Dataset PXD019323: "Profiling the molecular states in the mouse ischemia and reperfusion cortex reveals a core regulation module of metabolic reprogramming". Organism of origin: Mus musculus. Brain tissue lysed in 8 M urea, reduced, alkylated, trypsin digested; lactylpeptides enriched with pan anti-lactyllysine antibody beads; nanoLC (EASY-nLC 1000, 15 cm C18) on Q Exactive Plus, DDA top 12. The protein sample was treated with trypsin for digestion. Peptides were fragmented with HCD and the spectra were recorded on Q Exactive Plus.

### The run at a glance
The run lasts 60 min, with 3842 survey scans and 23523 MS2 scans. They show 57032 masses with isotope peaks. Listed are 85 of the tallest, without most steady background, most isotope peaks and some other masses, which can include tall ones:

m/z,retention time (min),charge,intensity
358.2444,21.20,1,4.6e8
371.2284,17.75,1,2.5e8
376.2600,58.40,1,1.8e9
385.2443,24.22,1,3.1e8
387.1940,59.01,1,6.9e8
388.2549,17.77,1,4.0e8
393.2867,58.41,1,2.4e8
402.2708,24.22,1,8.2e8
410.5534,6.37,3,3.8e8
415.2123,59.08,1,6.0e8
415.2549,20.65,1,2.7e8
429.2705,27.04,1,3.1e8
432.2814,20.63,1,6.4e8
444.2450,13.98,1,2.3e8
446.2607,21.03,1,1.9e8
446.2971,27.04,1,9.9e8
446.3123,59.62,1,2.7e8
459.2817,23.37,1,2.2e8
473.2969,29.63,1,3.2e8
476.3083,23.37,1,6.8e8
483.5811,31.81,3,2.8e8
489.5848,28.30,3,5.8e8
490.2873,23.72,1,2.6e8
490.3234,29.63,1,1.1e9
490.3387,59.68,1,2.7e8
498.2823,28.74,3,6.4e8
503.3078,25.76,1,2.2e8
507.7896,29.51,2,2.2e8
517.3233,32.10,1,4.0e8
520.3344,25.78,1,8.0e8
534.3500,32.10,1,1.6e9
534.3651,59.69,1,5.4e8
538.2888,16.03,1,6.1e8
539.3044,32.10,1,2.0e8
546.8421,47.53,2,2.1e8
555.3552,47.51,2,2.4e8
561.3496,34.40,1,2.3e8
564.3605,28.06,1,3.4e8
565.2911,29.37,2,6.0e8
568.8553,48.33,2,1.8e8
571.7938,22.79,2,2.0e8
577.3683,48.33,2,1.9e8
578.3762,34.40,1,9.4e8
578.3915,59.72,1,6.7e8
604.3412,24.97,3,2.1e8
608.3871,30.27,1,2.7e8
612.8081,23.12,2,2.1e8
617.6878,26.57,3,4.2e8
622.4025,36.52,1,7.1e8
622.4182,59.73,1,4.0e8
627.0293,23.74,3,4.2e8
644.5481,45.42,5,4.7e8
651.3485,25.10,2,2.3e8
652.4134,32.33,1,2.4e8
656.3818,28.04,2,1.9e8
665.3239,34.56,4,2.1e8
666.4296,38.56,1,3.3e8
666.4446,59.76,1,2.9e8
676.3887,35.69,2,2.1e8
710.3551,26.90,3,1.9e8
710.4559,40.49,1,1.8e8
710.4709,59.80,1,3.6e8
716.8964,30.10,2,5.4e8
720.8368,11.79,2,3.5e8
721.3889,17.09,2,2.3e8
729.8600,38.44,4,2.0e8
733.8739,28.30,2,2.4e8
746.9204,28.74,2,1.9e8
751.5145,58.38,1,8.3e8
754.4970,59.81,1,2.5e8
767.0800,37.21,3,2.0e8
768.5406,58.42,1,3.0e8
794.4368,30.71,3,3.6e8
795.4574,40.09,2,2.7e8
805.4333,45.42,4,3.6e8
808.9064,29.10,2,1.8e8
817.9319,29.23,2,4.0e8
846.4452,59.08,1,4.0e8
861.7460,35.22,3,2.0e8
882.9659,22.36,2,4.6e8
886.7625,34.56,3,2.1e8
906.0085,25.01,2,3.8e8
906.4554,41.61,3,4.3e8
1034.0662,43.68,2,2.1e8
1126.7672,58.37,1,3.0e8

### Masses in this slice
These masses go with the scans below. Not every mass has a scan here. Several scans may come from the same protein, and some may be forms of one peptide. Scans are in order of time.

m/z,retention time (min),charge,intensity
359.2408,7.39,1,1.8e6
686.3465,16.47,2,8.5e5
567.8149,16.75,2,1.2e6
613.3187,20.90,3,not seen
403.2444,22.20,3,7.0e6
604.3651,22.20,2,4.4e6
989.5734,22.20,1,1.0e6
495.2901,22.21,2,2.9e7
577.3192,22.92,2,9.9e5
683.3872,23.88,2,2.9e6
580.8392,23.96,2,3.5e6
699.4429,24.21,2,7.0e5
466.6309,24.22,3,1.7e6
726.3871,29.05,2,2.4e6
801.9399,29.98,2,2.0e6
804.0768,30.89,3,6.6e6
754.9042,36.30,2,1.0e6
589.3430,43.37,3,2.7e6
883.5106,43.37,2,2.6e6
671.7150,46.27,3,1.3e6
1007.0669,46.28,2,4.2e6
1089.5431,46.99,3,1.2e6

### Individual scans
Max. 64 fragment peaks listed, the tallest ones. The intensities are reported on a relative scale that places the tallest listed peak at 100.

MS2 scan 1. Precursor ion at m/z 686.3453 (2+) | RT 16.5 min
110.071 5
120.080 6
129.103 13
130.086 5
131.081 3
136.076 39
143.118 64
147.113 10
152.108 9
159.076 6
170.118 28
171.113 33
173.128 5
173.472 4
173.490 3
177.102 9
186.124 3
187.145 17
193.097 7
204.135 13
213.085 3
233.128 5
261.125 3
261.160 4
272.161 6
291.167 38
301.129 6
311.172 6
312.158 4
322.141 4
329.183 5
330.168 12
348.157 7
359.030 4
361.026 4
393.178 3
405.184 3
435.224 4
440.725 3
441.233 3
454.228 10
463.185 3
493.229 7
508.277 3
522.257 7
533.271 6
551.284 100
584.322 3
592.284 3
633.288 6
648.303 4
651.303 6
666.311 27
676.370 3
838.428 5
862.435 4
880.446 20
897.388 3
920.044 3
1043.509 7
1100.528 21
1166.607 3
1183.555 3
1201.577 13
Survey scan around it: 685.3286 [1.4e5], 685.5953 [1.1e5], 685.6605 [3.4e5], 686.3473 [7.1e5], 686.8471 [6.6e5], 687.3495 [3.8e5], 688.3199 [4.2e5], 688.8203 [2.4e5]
Explained peaks:
y(1) +K: 147.11
y(2) +G: 204.14
y(3) +S: 291.17
y(4) +Y: 454.23
y(5) +P: 551.28
y(6) +D: 666.31
y(7) +K[hydroxyisobutyryl]: 880.45
y(7)(2+): 440.73
y(8) +Y: 1043.51
y(8)(2+): 522.26
y(9) +G: 1100.53
y(10) +T: 1201.58
b(2) +AV: 171.11
b(3) +T: 272.16
b(4) +G: 329.18
y(1)-H2O: 129.10
y(1)-NH3: 130.09
y(2)-H2O: 186.12
y(5)-H2O: 533.27
y(6)-H2O: 648.30
y(7)-H2O: 862.44
y(10)-H2O: 1183.56
y(10)-H2O(2+): 592.28
b(4)-H2O: 311.17
a(2): 143.12
int. TG-CO: 131.08
int. TG: 159.08
int. PY-CO: 233.13
int. PY: 261.13
int. TGY: 322.14
int. K[hydroxyisobutyryl]D: 330.17
int. PYS: 348.16
int. GYK[hydroxyisobutyryl]: 435.22
int. DPYS: 463.19
int. YK[hydroxyisobutyryl]D: 493.23
Imm-Y: 136.08
Assignment: AVTGYK[hydroxyisobutyryl]DPYSGK
Posterior probability: 0.90

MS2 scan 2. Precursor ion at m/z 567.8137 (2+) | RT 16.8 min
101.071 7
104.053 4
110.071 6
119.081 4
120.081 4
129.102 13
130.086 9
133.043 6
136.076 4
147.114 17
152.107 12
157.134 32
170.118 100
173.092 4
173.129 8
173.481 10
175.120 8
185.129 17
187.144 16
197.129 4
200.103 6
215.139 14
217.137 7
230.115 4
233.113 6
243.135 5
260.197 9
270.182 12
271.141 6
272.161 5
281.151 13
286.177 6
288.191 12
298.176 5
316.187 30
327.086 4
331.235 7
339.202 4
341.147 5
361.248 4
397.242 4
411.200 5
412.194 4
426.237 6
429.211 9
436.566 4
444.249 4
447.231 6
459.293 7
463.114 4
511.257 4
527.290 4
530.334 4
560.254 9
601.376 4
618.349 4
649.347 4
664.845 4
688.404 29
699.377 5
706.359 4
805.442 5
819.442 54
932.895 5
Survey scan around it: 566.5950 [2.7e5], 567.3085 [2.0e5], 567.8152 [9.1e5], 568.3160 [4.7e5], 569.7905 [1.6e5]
Explained peaks:
y(1) +K: 147.11
y(2) +L: 260.20
y(3) +A: 331.24
y(4) +Q: 459.29
y(5) +A: 530.33
y(6) +A: 601.38
y(7) +S: 688.40
y(8) +M: 819.44
b(2) +TK[hydroxyisobutyryl]: 316.19
b(3) +M: 447.23
y(1)-H2O: 129.10
y(1)-NH3: 130.09
b(2)-H2O: 298.18
b(3)-H2O: 429.21
a(2): 288.19
int. SAA: 230.12
int. AAQ: 271.14
Imm-Q: 101.07
Imm-M: 104.05
Assignment: TK[hydroxyisobutyryl]MSAAQALK
Posterior probability: 0.90

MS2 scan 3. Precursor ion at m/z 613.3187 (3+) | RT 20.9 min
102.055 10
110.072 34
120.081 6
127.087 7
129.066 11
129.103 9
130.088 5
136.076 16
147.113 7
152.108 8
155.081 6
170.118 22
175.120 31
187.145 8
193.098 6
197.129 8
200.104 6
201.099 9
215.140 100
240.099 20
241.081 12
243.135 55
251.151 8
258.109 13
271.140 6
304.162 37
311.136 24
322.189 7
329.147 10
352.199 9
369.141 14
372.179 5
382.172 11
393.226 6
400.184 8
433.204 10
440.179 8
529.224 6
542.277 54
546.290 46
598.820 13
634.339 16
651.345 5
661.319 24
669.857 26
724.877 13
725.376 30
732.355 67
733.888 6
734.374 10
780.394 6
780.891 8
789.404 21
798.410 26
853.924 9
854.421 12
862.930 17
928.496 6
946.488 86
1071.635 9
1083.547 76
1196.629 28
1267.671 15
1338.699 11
Explained peaks:
y(1) +R: 175.12
y(2) +E: 304.16
y(3) +E: 433.20
y(4) +I: 546.29
y(5) +D: 661.32
y(6) +A: 732.36
y(7) +K[hydroxyisobutyryl]: 946.49
y(8) +H: 1083.55
y(8)(2+): 542.28
y(9) +L: 1196.63
y(9)(2+): 598.82
y(10) +A: 1267.67
y(10)(2+): 634.34
y(11) +A: 1338.70
y(11)(2+): 669.86
y(12)(2+) +Q: 733.89
y(13)(2+) +E: 798.41
y(14)(2+) +E: 862.93
b(2) +LE: 243.14
b(3) +E: 372.18
y(12)-H2O(2+): 724.88
y(12)-NH3(2+): 725.38
y(13)-H2O(2+): 789.40
y(14)-H2O(2+): 853.92
y(14)-NH3(2+): 854.42
a(2): 215.14
int. QA: 200.10
int. EQ-H2O: 240.10
int. LH: 251.15
int. EQ: 258.11
int. QAA: 271.14
int. EQA-H2O: 311.14
int. ALH: 322.19
int. EQA: 329.15
int. HK[hydroxyisobutyryl]: 352.20
int. AALH: 393.23
int. EQAA: 400.18
Imm-E: 102.06
Imm-H: 110.07
Assignment: LEEQAALHK[hydroxyisobutyryl]ADIEER
Posterior probability: 0.90

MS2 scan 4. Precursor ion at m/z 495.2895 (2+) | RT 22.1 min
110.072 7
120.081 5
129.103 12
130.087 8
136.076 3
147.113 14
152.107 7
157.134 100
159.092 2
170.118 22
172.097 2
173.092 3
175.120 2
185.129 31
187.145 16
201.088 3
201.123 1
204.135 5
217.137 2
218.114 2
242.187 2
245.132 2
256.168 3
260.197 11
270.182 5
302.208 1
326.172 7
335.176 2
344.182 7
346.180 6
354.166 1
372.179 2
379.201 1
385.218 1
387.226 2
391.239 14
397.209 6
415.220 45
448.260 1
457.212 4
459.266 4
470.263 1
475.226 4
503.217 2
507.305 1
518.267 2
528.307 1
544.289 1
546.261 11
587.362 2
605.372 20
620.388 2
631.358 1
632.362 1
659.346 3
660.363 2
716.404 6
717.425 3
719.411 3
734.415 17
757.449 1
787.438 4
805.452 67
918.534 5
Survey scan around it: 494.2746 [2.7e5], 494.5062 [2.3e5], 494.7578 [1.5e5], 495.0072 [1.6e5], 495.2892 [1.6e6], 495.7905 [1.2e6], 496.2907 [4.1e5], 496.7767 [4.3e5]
Explained peaks:
y(1) +K: 147.11
y(2) +L: 260.20
y(3) +M: 391.24
y(4) +K[hydroxyisobutyryl]: 605.37
y(5) +E: 734.42
y(6) +A: 805.45
y(7) +L: 918.53
b(2) +AL: 185.13
b(3) +A: 256.17
y(1)-H2O: 129.10
y(1)-NH3: 130.09
y(2)-H2O: 242.19
y(4)-H2O: 587.36
y(5)-H2O: 716.40
y(6)-H2O: 787.44
a(2): 157.13
int. AE-CO: 173.09
int. AE: 201.09
int. ML-CO: 217.14
int. ML: 245.13
int. EK[hydroxyisobutyryl]-H2O: 326.17
int. EK[hydroxyisobutyryl]: 344.18
int. K[hydroxyisobutyryl]M: 346.18
int. AEK[hydroxyisobutyryl]-H2O: 397.21
int. AEK[hydroxyisobutyryl]: 415.22
int. EK[hydroxyisobutyryl]M-H2O: 457.21
int. K[hydroxyisobutyryl]ML: 459.27
int. EK[hydroxyisobutyryl]M: 475.23
int. LAEK[hydroxyisobutyryl]: 528.31
int. AEK[hydroxyisobutyryl]M: 546.26
Assignment: ALAEK[hydroxyisobutyryl]MLK
Posterior probability: 0.90

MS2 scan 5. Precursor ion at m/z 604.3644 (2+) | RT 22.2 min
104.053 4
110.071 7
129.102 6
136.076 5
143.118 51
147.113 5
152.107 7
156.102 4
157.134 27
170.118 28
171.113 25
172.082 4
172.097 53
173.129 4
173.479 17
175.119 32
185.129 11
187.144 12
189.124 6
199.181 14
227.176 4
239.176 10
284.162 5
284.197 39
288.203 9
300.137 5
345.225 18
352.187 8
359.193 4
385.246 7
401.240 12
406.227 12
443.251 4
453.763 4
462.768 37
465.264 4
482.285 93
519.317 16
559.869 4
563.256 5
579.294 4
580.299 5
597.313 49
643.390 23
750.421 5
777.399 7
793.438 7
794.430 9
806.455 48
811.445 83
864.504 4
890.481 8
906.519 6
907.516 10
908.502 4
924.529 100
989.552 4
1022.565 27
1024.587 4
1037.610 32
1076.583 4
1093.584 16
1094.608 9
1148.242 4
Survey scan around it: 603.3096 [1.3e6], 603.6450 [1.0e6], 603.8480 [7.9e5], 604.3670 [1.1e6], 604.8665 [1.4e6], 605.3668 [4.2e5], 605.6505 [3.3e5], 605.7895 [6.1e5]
Explained peaks:
y(1) +R: 175.12
y(2) +I: 288.20
y(3) +G: 345.23
y(4) +H: 482.29
y(5) +D: 597.31
y(6) +K[hydroxyisobutyryl]: 811.45
y(6)(2+): 406.23
y(7) +L: 924.53
y(7)(2+): 462.77
y(8) +I: 1037.61
y(8)(2+): 519.32
b(2) +GL: 171.11
b(3) +I: 284.20
y(4)-NH3: 465.26
y(6)-H2O: 793.44
y(7)-H2O: 906.52
y(7)-H2O(2+): 453.76
a(2): 143.12
int. LI-CO: 199.18
int. LI: 227.18
int. LK[hydroxyisobutyryl]D: 443.25
Imm-H: 110.07
Assignment: GLILK[hydroxyisobutyryl]DHGIR
Posterior probability: 0.90

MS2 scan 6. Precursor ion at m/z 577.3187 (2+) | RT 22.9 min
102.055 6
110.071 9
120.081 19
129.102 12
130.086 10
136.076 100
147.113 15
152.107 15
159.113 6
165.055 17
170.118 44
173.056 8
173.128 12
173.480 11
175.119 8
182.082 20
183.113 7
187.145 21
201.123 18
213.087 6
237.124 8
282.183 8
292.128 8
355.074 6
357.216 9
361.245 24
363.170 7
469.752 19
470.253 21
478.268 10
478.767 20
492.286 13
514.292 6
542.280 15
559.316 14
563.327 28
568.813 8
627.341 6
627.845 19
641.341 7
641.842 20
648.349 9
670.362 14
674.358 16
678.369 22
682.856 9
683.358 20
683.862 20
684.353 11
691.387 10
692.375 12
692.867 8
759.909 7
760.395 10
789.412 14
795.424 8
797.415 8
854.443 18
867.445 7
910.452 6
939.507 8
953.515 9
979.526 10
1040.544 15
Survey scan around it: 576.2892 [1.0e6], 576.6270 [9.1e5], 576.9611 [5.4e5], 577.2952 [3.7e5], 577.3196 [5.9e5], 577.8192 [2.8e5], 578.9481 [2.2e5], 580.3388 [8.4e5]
Explained peaks:
y(1) +K: 147.11
y(2) +K[hydroxyisobutyryl]: 361.25
y(3) +M: 492.29
y(4) +A: 563.33
y(5) +Q: 691.39
y(6) +Y: 854.44
y(7) +V: 953.52
y(8) +S: 1040.54
b(2) +LS: 201.12
y(1)-H2O: 129.10
y(1)-NH3: 130.09
y(5)-NH3: 674.36
b(2)-H2O: 183.11
b(3)-H2O: 282.18
a(2): 173.13
Imm-Y: 136.08
Assignment: LSVYQAMK[hydroxyisobutyryl]K
Posterior probability: 0.90

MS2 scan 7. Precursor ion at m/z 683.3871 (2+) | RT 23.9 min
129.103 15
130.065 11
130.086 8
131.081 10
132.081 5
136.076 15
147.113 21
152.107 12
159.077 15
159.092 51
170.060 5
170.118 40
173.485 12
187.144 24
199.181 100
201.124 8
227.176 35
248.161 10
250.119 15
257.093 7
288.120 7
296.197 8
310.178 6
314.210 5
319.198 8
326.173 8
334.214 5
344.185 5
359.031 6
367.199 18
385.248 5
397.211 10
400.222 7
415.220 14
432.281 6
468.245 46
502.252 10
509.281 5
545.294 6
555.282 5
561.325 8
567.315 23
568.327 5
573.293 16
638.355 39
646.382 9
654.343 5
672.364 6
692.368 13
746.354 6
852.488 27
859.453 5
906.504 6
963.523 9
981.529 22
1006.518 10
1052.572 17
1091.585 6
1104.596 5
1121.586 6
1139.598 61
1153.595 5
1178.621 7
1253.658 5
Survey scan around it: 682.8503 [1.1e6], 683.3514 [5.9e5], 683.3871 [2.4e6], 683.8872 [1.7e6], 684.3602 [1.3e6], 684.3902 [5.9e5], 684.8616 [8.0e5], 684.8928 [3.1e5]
Explained peaks:
y(1) +K: 147.11
y(2) +Y: 310.18
y(3) +G: 367.20
y(4) +T: 468.25
y(5) +V: 567.32
y(6) +A: 638.36
y(7) +K[hydroxyisobutyryl]: 852.49
y(8) +E: 981.53
y(9) +A: 1052.57
y(10) +S: 1139.60
b(2) +LL: 227.18
b(3) +S: 314.21
b(4) +A: 385.25
y(1)-H2O: 129.10
y(1)-NH3: 130.09
y(8)-H2O: 963.52
y(10)-H2O: 1121.59
b(3)-H2O: 296.20
a(2): 199.18
int. SA-CO: 131.08
int. SA: 159.08
int. LS: 201.12
int. SAE: 288.12
int. EK[hydroxyisobutyryl]-H2O: 326.17
int. EK[hydroxyisobutyryl]: 344.19
int. AEK[hydroxyisobutyryl]-H2O: 397.21
int. AEK[hydroxyisobutyryl]: 415.22
int. SAEK[hydroxyisobutyryl]: 502.25
Imm-Y: 136.08
Assignment: LLSAEK[hydroxyisobutyryl]AVTGYK
Posterior probability: 0.90

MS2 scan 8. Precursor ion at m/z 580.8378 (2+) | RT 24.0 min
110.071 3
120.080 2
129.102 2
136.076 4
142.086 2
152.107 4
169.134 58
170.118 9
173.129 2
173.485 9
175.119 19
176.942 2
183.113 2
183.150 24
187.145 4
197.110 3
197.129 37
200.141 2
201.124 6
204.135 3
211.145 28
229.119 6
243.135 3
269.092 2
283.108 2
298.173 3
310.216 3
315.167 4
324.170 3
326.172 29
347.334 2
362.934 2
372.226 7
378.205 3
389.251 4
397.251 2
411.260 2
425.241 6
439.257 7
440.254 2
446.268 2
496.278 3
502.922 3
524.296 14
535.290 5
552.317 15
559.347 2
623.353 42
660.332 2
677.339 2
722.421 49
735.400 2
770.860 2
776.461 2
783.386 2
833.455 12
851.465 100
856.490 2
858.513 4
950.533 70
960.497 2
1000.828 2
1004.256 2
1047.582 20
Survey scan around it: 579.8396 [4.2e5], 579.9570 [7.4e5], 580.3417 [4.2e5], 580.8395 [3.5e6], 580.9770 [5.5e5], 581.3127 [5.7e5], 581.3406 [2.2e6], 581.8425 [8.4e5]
Explained peaks:
y(1) +R: 175.12
y(2) +K[hydroxyisobutyryl]: 389.25
y(3) +Y: 552.32
y(4) +A: 623.35
y(5) +V: 722.42
y(6) +E: 851.47
y(7) +V: 950.53
y(8) +P: 1047.58
y(8)(2+): 524.30
b(2) +LP: 211.15
b(3) +V: 310.22
b(4) +E: 439.26
y(2)-NH3: 372.23
y(3)-NH3: 535.29
y(6)-H2O: 833.46
a(2): 183.15
a(4): 411.26
int. PV-CO: 169.13
int. PV: 197.13
int. VE-CO: 201.12
int. VE: 229.12
int. PVE: 326.17
int. YK[hydroxyisobutyryl]: 378.21
int. PVEV: 425.24
int. PVEVA: 496.28
Imm-Y: 136.08
Assignment: LPVEVAYK[hydroxyisobutyryl]R
Posterior probability: 0.90

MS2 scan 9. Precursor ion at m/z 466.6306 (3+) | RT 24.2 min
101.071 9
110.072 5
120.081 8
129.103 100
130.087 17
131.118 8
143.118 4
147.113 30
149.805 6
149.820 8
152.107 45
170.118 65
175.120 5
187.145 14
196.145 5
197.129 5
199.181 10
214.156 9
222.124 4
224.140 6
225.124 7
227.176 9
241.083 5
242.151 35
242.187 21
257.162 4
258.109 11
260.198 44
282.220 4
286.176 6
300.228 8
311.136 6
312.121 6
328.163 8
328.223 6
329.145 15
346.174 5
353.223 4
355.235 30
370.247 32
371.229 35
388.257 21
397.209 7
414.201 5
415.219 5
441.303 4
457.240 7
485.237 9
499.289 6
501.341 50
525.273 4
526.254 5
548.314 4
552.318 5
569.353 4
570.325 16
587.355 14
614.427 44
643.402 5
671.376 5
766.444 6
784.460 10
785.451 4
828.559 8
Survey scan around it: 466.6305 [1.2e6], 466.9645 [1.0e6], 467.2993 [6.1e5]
Explained peaks:
y(1) +K: 147.11
y(2) +L: 260.20
y(3) +Q: 388.26
y(4) +L: 501.34
y(5) +L: 614.43
y(6) +K[hydroxyisobutyryl]: 828.56
b(2) +LK: 242.19
b(3) +Q: 370.25
b(4) +E: 499.29
b(5) +A: 570.33
b(6) +K[hydroxyisobutyryl]: 784.46
y(1)-H2O: 129.10
y(1)-NH3: 130.09
y(3)-NH3: 371.23
b(3)-NH3: 353.22
b(5)-H2O: 552.32
b(6)-H2O: 766.44
int. QEA-H2O: 311.14
int. QEA: 329.15
int. LLQ: 355.24
int. EAK[hydroxyisobutyryl]-H2O: 397.21
int. EAK[hydroxyisobutyryl]: 415.22
int. KQEA: 457.24
Imm-Q: 101.07
Assignment: LKQEAK[hydroxyisobutyryl]LLQLK
Posterior probability: 0.90

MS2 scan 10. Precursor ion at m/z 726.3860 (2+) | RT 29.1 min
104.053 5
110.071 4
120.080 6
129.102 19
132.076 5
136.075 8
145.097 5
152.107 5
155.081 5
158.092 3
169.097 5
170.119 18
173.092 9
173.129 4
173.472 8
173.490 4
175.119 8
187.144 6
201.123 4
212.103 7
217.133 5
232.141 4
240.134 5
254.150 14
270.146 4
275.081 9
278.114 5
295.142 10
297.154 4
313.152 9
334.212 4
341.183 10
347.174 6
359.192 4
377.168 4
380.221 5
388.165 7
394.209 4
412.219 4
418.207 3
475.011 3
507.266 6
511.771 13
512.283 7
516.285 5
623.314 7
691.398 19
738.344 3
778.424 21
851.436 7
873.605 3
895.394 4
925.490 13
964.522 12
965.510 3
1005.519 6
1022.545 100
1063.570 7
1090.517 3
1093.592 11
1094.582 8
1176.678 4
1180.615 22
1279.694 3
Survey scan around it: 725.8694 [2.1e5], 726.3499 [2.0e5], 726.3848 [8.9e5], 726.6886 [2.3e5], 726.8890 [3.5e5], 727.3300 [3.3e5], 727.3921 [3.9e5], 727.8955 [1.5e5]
Explained peaks:
y(1) +R: 175.12
y(2) +G: 232.14
y(4) +FQ: 507.27
y(6) +GK[hydroxyisobutyryl]: 778.42
y(7) +F: 925.49
y(8) +P: 1022.55
y(8)(2+): 511.77
y(9) +A: 1093.59
y(10) +S: 1180.62
y(11) +V: 1279.69
b(2) +AT: 173.09
b(4) +VS: 359.19
y(1)-NH3: 158.09
y(8)-NH3: 1005.52
b(2)-H2O: 155.08
b(3)-H2O: 254.15
b(4)-H2O: 341.18
b(5)-H2O: 412.22
a(2): 145.10
int. AP: 169.10
int. TV-CO: 173.13
int. TV: 201.12
int. PFGK[hydroxyisobutyryl]: 516.29
Imm-F: 120.08
Assignment: ATVSAPFGK[hydroxyisobutyryl]FQGR
Posterior probability: 0.90

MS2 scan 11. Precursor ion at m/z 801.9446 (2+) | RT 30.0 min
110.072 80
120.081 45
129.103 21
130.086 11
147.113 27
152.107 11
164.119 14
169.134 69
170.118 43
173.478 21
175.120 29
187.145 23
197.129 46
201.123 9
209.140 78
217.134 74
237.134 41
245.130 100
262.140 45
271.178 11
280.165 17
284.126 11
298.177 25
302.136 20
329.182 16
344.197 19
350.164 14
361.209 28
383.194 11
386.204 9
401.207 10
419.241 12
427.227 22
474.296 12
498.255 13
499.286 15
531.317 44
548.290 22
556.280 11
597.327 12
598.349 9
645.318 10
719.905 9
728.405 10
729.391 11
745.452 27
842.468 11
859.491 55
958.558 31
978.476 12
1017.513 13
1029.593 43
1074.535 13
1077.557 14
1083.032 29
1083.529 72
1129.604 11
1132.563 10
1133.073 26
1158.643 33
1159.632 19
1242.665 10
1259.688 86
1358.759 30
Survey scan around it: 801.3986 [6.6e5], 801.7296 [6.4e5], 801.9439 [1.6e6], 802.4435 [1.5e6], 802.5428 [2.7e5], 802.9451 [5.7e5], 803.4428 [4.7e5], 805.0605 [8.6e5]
Explained peaks:
y(1) +K: 147.11
y(2) +D: 262.14
y(3) +V: 361.21
y(4) +L: 474.30
y(5) +G: 531.32
y(6) +K[hydroxyisobutyryl]: 745.45
y(7) +N: 859.49
y(8) +V: 958.56
y(9) +A: 1029.59
y(10) +E: 1158.64
y(11) +T: 1259.69
y(12) +V: 1358.76
y(13)(2+) +P: 728.41
b(2) +FP: 245.13
b(3) +V: 344.20
b(6) +TEA: 645.32
b(10): 1129.60
b(11) +L: 1242.67
y(1)-H2O: 129.10
y(1)-NH3: 130.09
y(7)-NH3: 842.47
y(13)-NH3(2+): 719.91
b(5)-H2O: 556.28
a(2): 217.13
int. PV-CO: 169.13
int. PV: 197.13
int. VT: 201.12
int. PVT-H2O: 280.17
int. TEA-H2O: 284.13
int. PVT: 298.18
int. TEA: 302.14
int. NK[hydroxyisobutyryl]: 329.18
int. NK[hydroxyisobutyryl]G: 386.20
int. VTEA: 401.21
int. PVTEA: 498.26
int. AVNK[hydroxyisobutyryl]: 499.29
int. PVTEAV: 597.33
Imm-F: 120.08
Assignment: FPVTEAVNK[hydroxyisobutyryl]GLVDK
Posterior probability: 0.90

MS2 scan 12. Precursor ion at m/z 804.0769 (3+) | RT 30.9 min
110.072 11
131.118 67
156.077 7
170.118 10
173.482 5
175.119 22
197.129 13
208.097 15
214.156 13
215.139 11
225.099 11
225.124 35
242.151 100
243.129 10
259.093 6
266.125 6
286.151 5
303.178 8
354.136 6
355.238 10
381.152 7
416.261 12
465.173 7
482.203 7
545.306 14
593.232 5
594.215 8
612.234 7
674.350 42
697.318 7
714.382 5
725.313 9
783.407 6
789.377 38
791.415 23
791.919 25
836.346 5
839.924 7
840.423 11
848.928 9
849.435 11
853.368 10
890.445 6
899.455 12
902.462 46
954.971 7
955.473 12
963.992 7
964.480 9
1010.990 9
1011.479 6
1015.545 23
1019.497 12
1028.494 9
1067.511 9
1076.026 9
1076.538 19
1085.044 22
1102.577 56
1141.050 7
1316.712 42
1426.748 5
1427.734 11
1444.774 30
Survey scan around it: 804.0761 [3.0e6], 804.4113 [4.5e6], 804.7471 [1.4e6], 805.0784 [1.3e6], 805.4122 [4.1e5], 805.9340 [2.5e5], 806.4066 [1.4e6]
Explained peaks:
y(1) +R: 175.12
y(2) +Q: 303.18
y(3) +L: 416.26
y(4) +E: 545.31
y(5) +E: 674.35
y(6) +D: 789.38
y(7) +L: 902.46
y(8) +I: 1015.55
y(9) +S: 1102.58
y(10) +K[hydroxyisobutyryl]: 1316.71
y(11) +Q: 1444.77
y(12)(2+) +H: 791.42
y(13)(2+) +D: 848.93
y(14)(2+) +T: 899.46
y(16)(2+) +EE: 1028.49
y(17)(2+) +L: 1085.04
b(2) +LQ: 242.15
b(3) +L: 355.24
y(2)-NH3: 286.15
y(11)-H2O: 1426.75
y(11)-NH3: 1427.73
y(11)-NH3(2+): 714.38
y(13)-H2O(2+): 839.92
y(13)-NH3(2+): 840.42
y(14)-H2O(2+): 890.45
y(15)-H2O(2+): 954.97
y(15)-NH3(2+): 955.47
y(16)-H2O(2+): 1019.50
y(17)-H2O(2+): 1076.03
y(17)-NH3(2+): 1076.54
b(2)-NH3: 225.12
a(2): 214.16
int. EE: 259.09
int. HQ: 266.13
int. DHQ: 381.15
int. TDHQ: 482.20
Imm-H: 110.07
y(12)(2+) isotope: 791.92
y(13)(2+) isotope: 849.44
Assignment: LQLEETDHQK[hydroxyisobutyryl]SILDEELQR
Posterior probability: 0.90

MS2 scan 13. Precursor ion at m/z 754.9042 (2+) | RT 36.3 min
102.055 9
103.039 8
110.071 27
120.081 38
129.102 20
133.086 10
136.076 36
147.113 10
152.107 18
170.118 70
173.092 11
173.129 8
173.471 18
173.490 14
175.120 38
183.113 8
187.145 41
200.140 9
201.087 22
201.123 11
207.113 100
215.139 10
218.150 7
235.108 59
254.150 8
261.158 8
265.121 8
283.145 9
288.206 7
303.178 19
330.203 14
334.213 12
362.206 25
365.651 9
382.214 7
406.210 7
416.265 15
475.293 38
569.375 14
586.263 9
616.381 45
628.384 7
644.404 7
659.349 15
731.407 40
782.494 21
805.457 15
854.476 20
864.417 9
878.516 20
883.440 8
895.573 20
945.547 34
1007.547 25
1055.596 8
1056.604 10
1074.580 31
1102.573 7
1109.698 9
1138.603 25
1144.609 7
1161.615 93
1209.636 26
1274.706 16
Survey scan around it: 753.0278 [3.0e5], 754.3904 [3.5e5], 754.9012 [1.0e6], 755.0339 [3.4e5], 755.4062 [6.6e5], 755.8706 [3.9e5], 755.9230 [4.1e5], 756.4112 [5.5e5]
Explained peaks:
y(1) +R: 175.12
y(2) +Q: 303.18
y(3) +L: 416.27
y(5) +SL: 616.38
y(6) +D: 731.41
y(7) +K[hydroxyisobutyryl]: 945.55
y(8) +E: 1074.58
y(9) +S: 1161.62
y(10) +L: 1274.71
b(2) +SF: 235.11
a(2): 207.11
Imm-E: 102.06
Imm-F: 120.08
Assignment: SFLSEK[hydroxyisobutyryl]DSLLQR
Posterior probability: 0.90

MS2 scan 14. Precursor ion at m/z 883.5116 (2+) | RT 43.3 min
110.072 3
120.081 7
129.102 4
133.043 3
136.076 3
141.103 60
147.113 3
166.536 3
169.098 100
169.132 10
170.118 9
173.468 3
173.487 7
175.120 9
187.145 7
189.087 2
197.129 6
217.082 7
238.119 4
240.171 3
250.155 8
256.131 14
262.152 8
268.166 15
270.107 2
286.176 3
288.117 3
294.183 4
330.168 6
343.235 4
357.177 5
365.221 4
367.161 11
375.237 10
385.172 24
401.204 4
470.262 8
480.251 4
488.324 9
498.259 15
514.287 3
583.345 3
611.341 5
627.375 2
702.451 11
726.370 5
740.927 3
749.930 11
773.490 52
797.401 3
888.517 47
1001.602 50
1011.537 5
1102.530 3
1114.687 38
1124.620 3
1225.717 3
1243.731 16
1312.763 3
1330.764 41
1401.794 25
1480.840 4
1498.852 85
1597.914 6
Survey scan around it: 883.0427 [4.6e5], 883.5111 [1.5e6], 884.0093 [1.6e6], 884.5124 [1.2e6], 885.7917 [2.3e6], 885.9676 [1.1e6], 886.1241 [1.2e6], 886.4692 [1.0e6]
Explained peaks:
y(1) +R: 175.12
y(2) +S: 262.15
y(3) +L: 375.24
y(4) +I: 488.32
y(5) +K[hydroxyisobutyryl]: 702.45
y(6) +A: 773.49
y(7) +D: 888.52
y(8) +L: 1001.60
y(9) +L: 1114.69
y(10) +E: 1243.73
y(11) +S: 1330.76
y(12) +A: 1401.79
y(13) +P: 1498.85
y(13)(2+): 749.93
y(14) +V: 1597.91
b(2) +AP: 169.10
b(3) +V: 268.17
b(4) +P: 365.22
y(10)-H2O: 1225.72
y(11)-H2O: 1312.76
y(13)-H2O: 1480.84
y(13)-H2O(2+): 740.93
b(3)-H2O: 250.16
a(2): 141.10
a(3): 240.17
int. PV-CO: 169.13
int. SE-CO: 189.09
int. PV: 197.13
int. SE: 217.08
int. PAS-H2O: 238.12
int. PAS: 256.13
int. AK[hydroxyisobutyryl]: 286.18
int. PVP: 294.18
int. SEL: 330.17
int. PASE: 385.17
int. DAK[hydroxyisobutyryl]: 401.20
int. PASEL: 498.26
int. LDAK[hydroxyisobutyryl]: 514.29
int. PASELL: 611.34
Assignment: APVPASELLDAK[hydroxyisobutyryl]ILSR
Posterior probability: 0.90

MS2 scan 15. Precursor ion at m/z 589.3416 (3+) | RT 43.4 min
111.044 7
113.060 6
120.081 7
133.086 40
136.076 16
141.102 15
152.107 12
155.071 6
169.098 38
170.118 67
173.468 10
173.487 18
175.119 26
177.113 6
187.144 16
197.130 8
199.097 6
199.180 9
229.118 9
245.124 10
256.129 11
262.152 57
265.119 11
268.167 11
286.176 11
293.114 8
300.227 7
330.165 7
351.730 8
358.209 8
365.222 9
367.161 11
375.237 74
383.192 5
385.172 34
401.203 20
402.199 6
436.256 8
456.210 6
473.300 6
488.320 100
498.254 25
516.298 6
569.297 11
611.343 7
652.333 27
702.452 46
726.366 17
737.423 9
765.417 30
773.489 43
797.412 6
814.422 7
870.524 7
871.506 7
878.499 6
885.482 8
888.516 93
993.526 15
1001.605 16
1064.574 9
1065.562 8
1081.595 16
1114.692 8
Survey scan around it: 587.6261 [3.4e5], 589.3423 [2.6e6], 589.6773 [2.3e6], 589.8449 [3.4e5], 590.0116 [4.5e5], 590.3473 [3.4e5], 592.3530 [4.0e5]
The same neutral mass as scan 14, in a different charge state and at about the same time. Recurring here: scan 14's y(2), y(3), y(4), y(5), y(6), y(7), y(8) and y(9).
Explained peaks:
y(1) +R: 175.12
y(2) +S: 262.15
y(3) +L: 375.24
y(4) +I: 488.32
y(5) +K[hydroxyisobutyryl]: 702.45
y(5)(2+): 351.73
y(6) +A: 773.49
y(7) +D: 888.52
y(8) +L: 1001.61
y(9) +L: 1114.69
b(2) +AP: 169.10
b(3) +V: 268.17
b(4) +P: 365.22
b(5) +A: 436.26
b(7) +SE: 652.33
b(8) +L: 765.42
b(9) +L: 878.50
b(10) +D: 993.53
b(11) +A: 1064.57
y(2)-NH3: 245.12
y(3)-NH3: 358.21
a(2): 141.10
a(8): 737.42
int. PV: 197.13
int. LD: 229.12
int. PAS: 256.13
int. AK[hydroxyisobutyryl]: 286.18
int. SEL: 330.17
int. PASE: 385.17
int. DAK[hydroxyisobutyryl]: 401.20
int. PASEL: 498.25
int. PASELL: 611.34
Assignment: APVPASELLDAK[hydroxyisobutyryl]ILSR
Posterior probability: 0.90

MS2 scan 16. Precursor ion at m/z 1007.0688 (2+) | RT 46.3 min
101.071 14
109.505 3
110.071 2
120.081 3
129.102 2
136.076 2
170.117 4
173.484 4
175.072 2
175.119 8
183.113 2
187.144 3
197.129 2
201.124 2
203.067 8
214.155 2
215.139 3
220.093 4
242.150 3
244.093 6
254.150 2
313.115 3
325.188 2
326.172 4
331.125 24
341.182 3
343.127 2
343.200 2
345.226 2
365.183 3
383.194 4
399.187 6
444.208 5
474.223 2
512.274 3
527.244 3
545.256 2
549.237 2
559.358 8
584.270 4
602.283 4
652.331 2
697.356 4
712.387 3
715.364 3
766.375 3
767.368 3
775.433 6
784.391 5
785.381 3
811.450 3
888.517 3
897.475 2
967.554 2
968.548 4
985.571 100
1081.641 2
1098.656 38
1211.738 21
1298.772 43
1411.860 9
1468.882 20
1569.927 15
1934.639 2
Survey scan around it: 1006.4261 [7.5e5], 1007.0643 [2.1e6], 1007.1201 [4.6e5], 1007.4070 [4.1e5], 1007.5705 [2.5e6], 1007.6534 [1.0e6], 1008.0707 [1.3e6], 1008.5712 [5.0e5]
Explained peaks:
y(1) +R: 175.12
y(3) +AV: 345.23
y(4) +K[hydroxyisobutyryl]: 559.36
y(6) +SE: 775.43
y(7) +L: 888.52
y(8) +P: 985.57
y(9) +L: 1098.66
y(10) +L: 1211.74
y(11) +S: 1298.77
y(12) +L: 1411.86
y(13) +G: 1468.88
y(14) +T: 1569.93
b(2) +SD: 203.07
b(3) +Q: 331.13
b(4) +L: 444.21
b(5) +T: 545.26
b(6) +G: 602.28
b(7) +L: 715.36
y(8)-H2O: 967.55
y(8)-NH3: 968.55
b(3)-H2O: 313.12
b(5)-H2O: 527.24
b(6)-H2O: 584.27
b(7)-H2O: 697.36
b(8)-H2O: 784.39
b(9)-H2O: 897.48
a(2): 175.07
int. LS-H2O: 183.11
int. LT-CO: 187.14
int. LT-H2O: 197.13
int. LS: 201.12
int. QL-CO: 214.16
int. LT: 215.14
int. QL: 242.15
int. DQ: 244.09
int. QLT-H2O: 325.19
int. QLT: 343.20
int. PLSEK[hydroxyisobutyryl]A: 712.39
Imm-Q: 101.07
Assignment: SDQLTGLSLLPLSEK[hydroxyisobutyryl]AVR
Posterior probability: 0.90

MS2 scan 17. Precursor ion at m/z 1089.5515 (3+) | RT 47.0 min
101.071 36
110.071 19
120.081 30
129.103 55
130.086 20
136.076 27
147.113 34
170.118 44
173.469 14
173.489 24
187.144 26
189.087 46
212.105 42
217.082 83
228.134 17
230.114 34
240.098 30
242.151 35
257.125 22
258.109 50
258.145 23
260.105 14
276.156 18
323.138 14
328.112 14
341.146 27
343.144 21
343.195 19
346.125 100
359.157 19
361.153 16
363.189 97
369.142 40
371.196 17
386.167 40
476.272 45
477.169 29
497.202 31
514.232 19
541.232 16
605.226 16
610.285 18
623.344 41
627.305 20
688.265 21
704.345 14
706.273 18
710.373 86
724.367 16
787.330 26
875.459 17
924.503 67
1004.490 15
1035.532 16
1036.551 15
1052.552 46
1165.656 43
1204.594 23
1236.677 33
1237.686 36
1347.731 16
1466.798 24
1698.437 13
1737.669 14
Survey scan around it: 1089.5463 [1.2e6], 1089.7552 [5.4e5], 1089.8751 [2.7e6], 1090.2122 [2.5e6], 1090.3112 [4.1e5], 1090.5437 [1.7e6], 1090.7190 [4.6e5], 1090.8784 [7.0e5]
Explained peaks:
y(1) +K: 147.11
y(2) +E: 276.16
y(3) +S: 363.19
y(4) +L: 476.27
y(5) +F: 623.34
y(6) +S: 710.37
y(7) +K[hydroxyisobutyryl]: 924.50
y(8) +Q: 1052.55
y(9) +L: 1165.66
y(10) +A: 1236.68
b(2) +SE: 217.08
b(3) +E: 346.13
b(4) +M: 477.17
b(5) +Q: 605.23
b(6) +T: 706.27
y(1)-H2O: 129.10
y(1)-NH3: 130.09
y(2)-H2O: 258.15
y(8)-NH3: 1035.53
y(11)-NH3: 1347.73
b(3)-H2O: 328.11
b(6)-H2O: 688.27
b(7)-H2O: 787.33
a(2): 189.09
int. QT-H2O: 212.11
int. VQ: 228.13
int. QT: 230.11
int. QE-H2O: 240.10
int. QI: 242.15
int. QQ: 257.13
int. QE: 258.11
int. MQ: 260.11
int. QET-H2O: 341.15
int. MQT-H2O: 343.14
int. QET: 359.16
int. MQT: 361.15
int. EQI: 371.20
int. QQE: 386.17
Imm-Q: 101.07
Imm-F: 120.08
y(10) isotope: 1237.69
Assignment: SEEMQTVQQEQILQETQALQK[hydroxyisobutyryl]SFLSEK
Posterior probability: 0.90

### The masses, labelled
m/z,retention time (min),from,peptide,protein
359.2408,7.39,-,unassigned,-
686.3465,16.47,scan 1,AVTGYK[hydroxyisobutyryl]DPYSGK,Plec
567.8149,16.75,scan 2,TK[hydroxyisobutyryl]MSAAQALK,Plec
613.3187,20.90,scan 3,LEEQAALHK[hydroxyisobutyryl]ADIEER,Plec
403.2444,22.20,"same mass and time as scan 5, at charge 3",GLILK[hydroxyisobutyryl]DHGIR,Plec
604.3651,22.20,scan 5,GLILK[hydroxyisobutyryl]DHGIR,Plec
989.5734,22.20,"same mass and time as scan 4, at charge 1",ALAEK[hydroxyisobutyryl]MLK,Plec
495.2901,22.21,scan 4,ALAEK[hydroxyisobutyryl]MLK,Plec
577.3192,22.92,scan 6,LSVYQAMK[hydroxyisobutyryl]K,Plec
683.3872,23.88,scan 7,LLSAEK[hydroxyisobutyryl]AVTGYK,Plec
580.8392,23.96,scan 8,LPVEVAYK[hydroxyisobutyryl]R,Plec
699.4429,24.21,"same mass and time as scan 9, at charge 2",LKQEAK[hydroxyisobutyryl]LLQLK,Plec
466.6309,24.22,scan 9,LKQEAK[hydroxyisobutyryl]LLQLK,Plec
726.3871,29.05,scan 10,ATVSAPFGK[hydroxyisobutyryl]FQGR,Plec
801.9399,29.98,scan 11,FPVTEAVNK[hydroxyisobutyryl]GLVDK,Plec
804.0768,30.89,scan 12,LQLEETDHQK[hydroxyisobutyryl]SILDEELQR,Plec
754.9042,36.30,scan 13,SFLSEK[hydroxyisobutyryl]DSLLQR,Plec
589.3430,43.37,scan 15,APVPASELLDAK[hydroxyisobutyryl]ILSR,Plec
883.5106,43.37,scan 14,APVPASELLDAK[hydroxyisobutyryl]ILSR,Plec
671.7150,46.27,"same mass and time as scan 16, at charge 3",SDQLTGLSLLPLSEK[hydroxyisobutyryl]AVR,Plec
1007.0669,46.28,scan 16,SDQLTGLSLLPLSEK[hydroxyisobutyryl]AVR,Plec
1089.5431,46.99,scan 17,SEEMQTVQQEQILQETQALQK[hydroxyisobutyryl]SFLSEK,Plec

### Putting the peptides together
- Scans 1, 2, 3, 4, 5, 6, 7, 8, 9, 10, 11, 12, 13, 14, 15, 16 and 17: 16 peptides of Plectin (Plec, Q9QXS1). These scans cover residues 2025-2039, 2338-2356, 2451-2458, 2607-2650, 3052-3064, 3345-3362, 3454-3469, 3570-3581, 4091-4099, 4154-4165, 4176-4185, 4205-4213, 4474-4487 and 4510-4519 of its 4691 residues.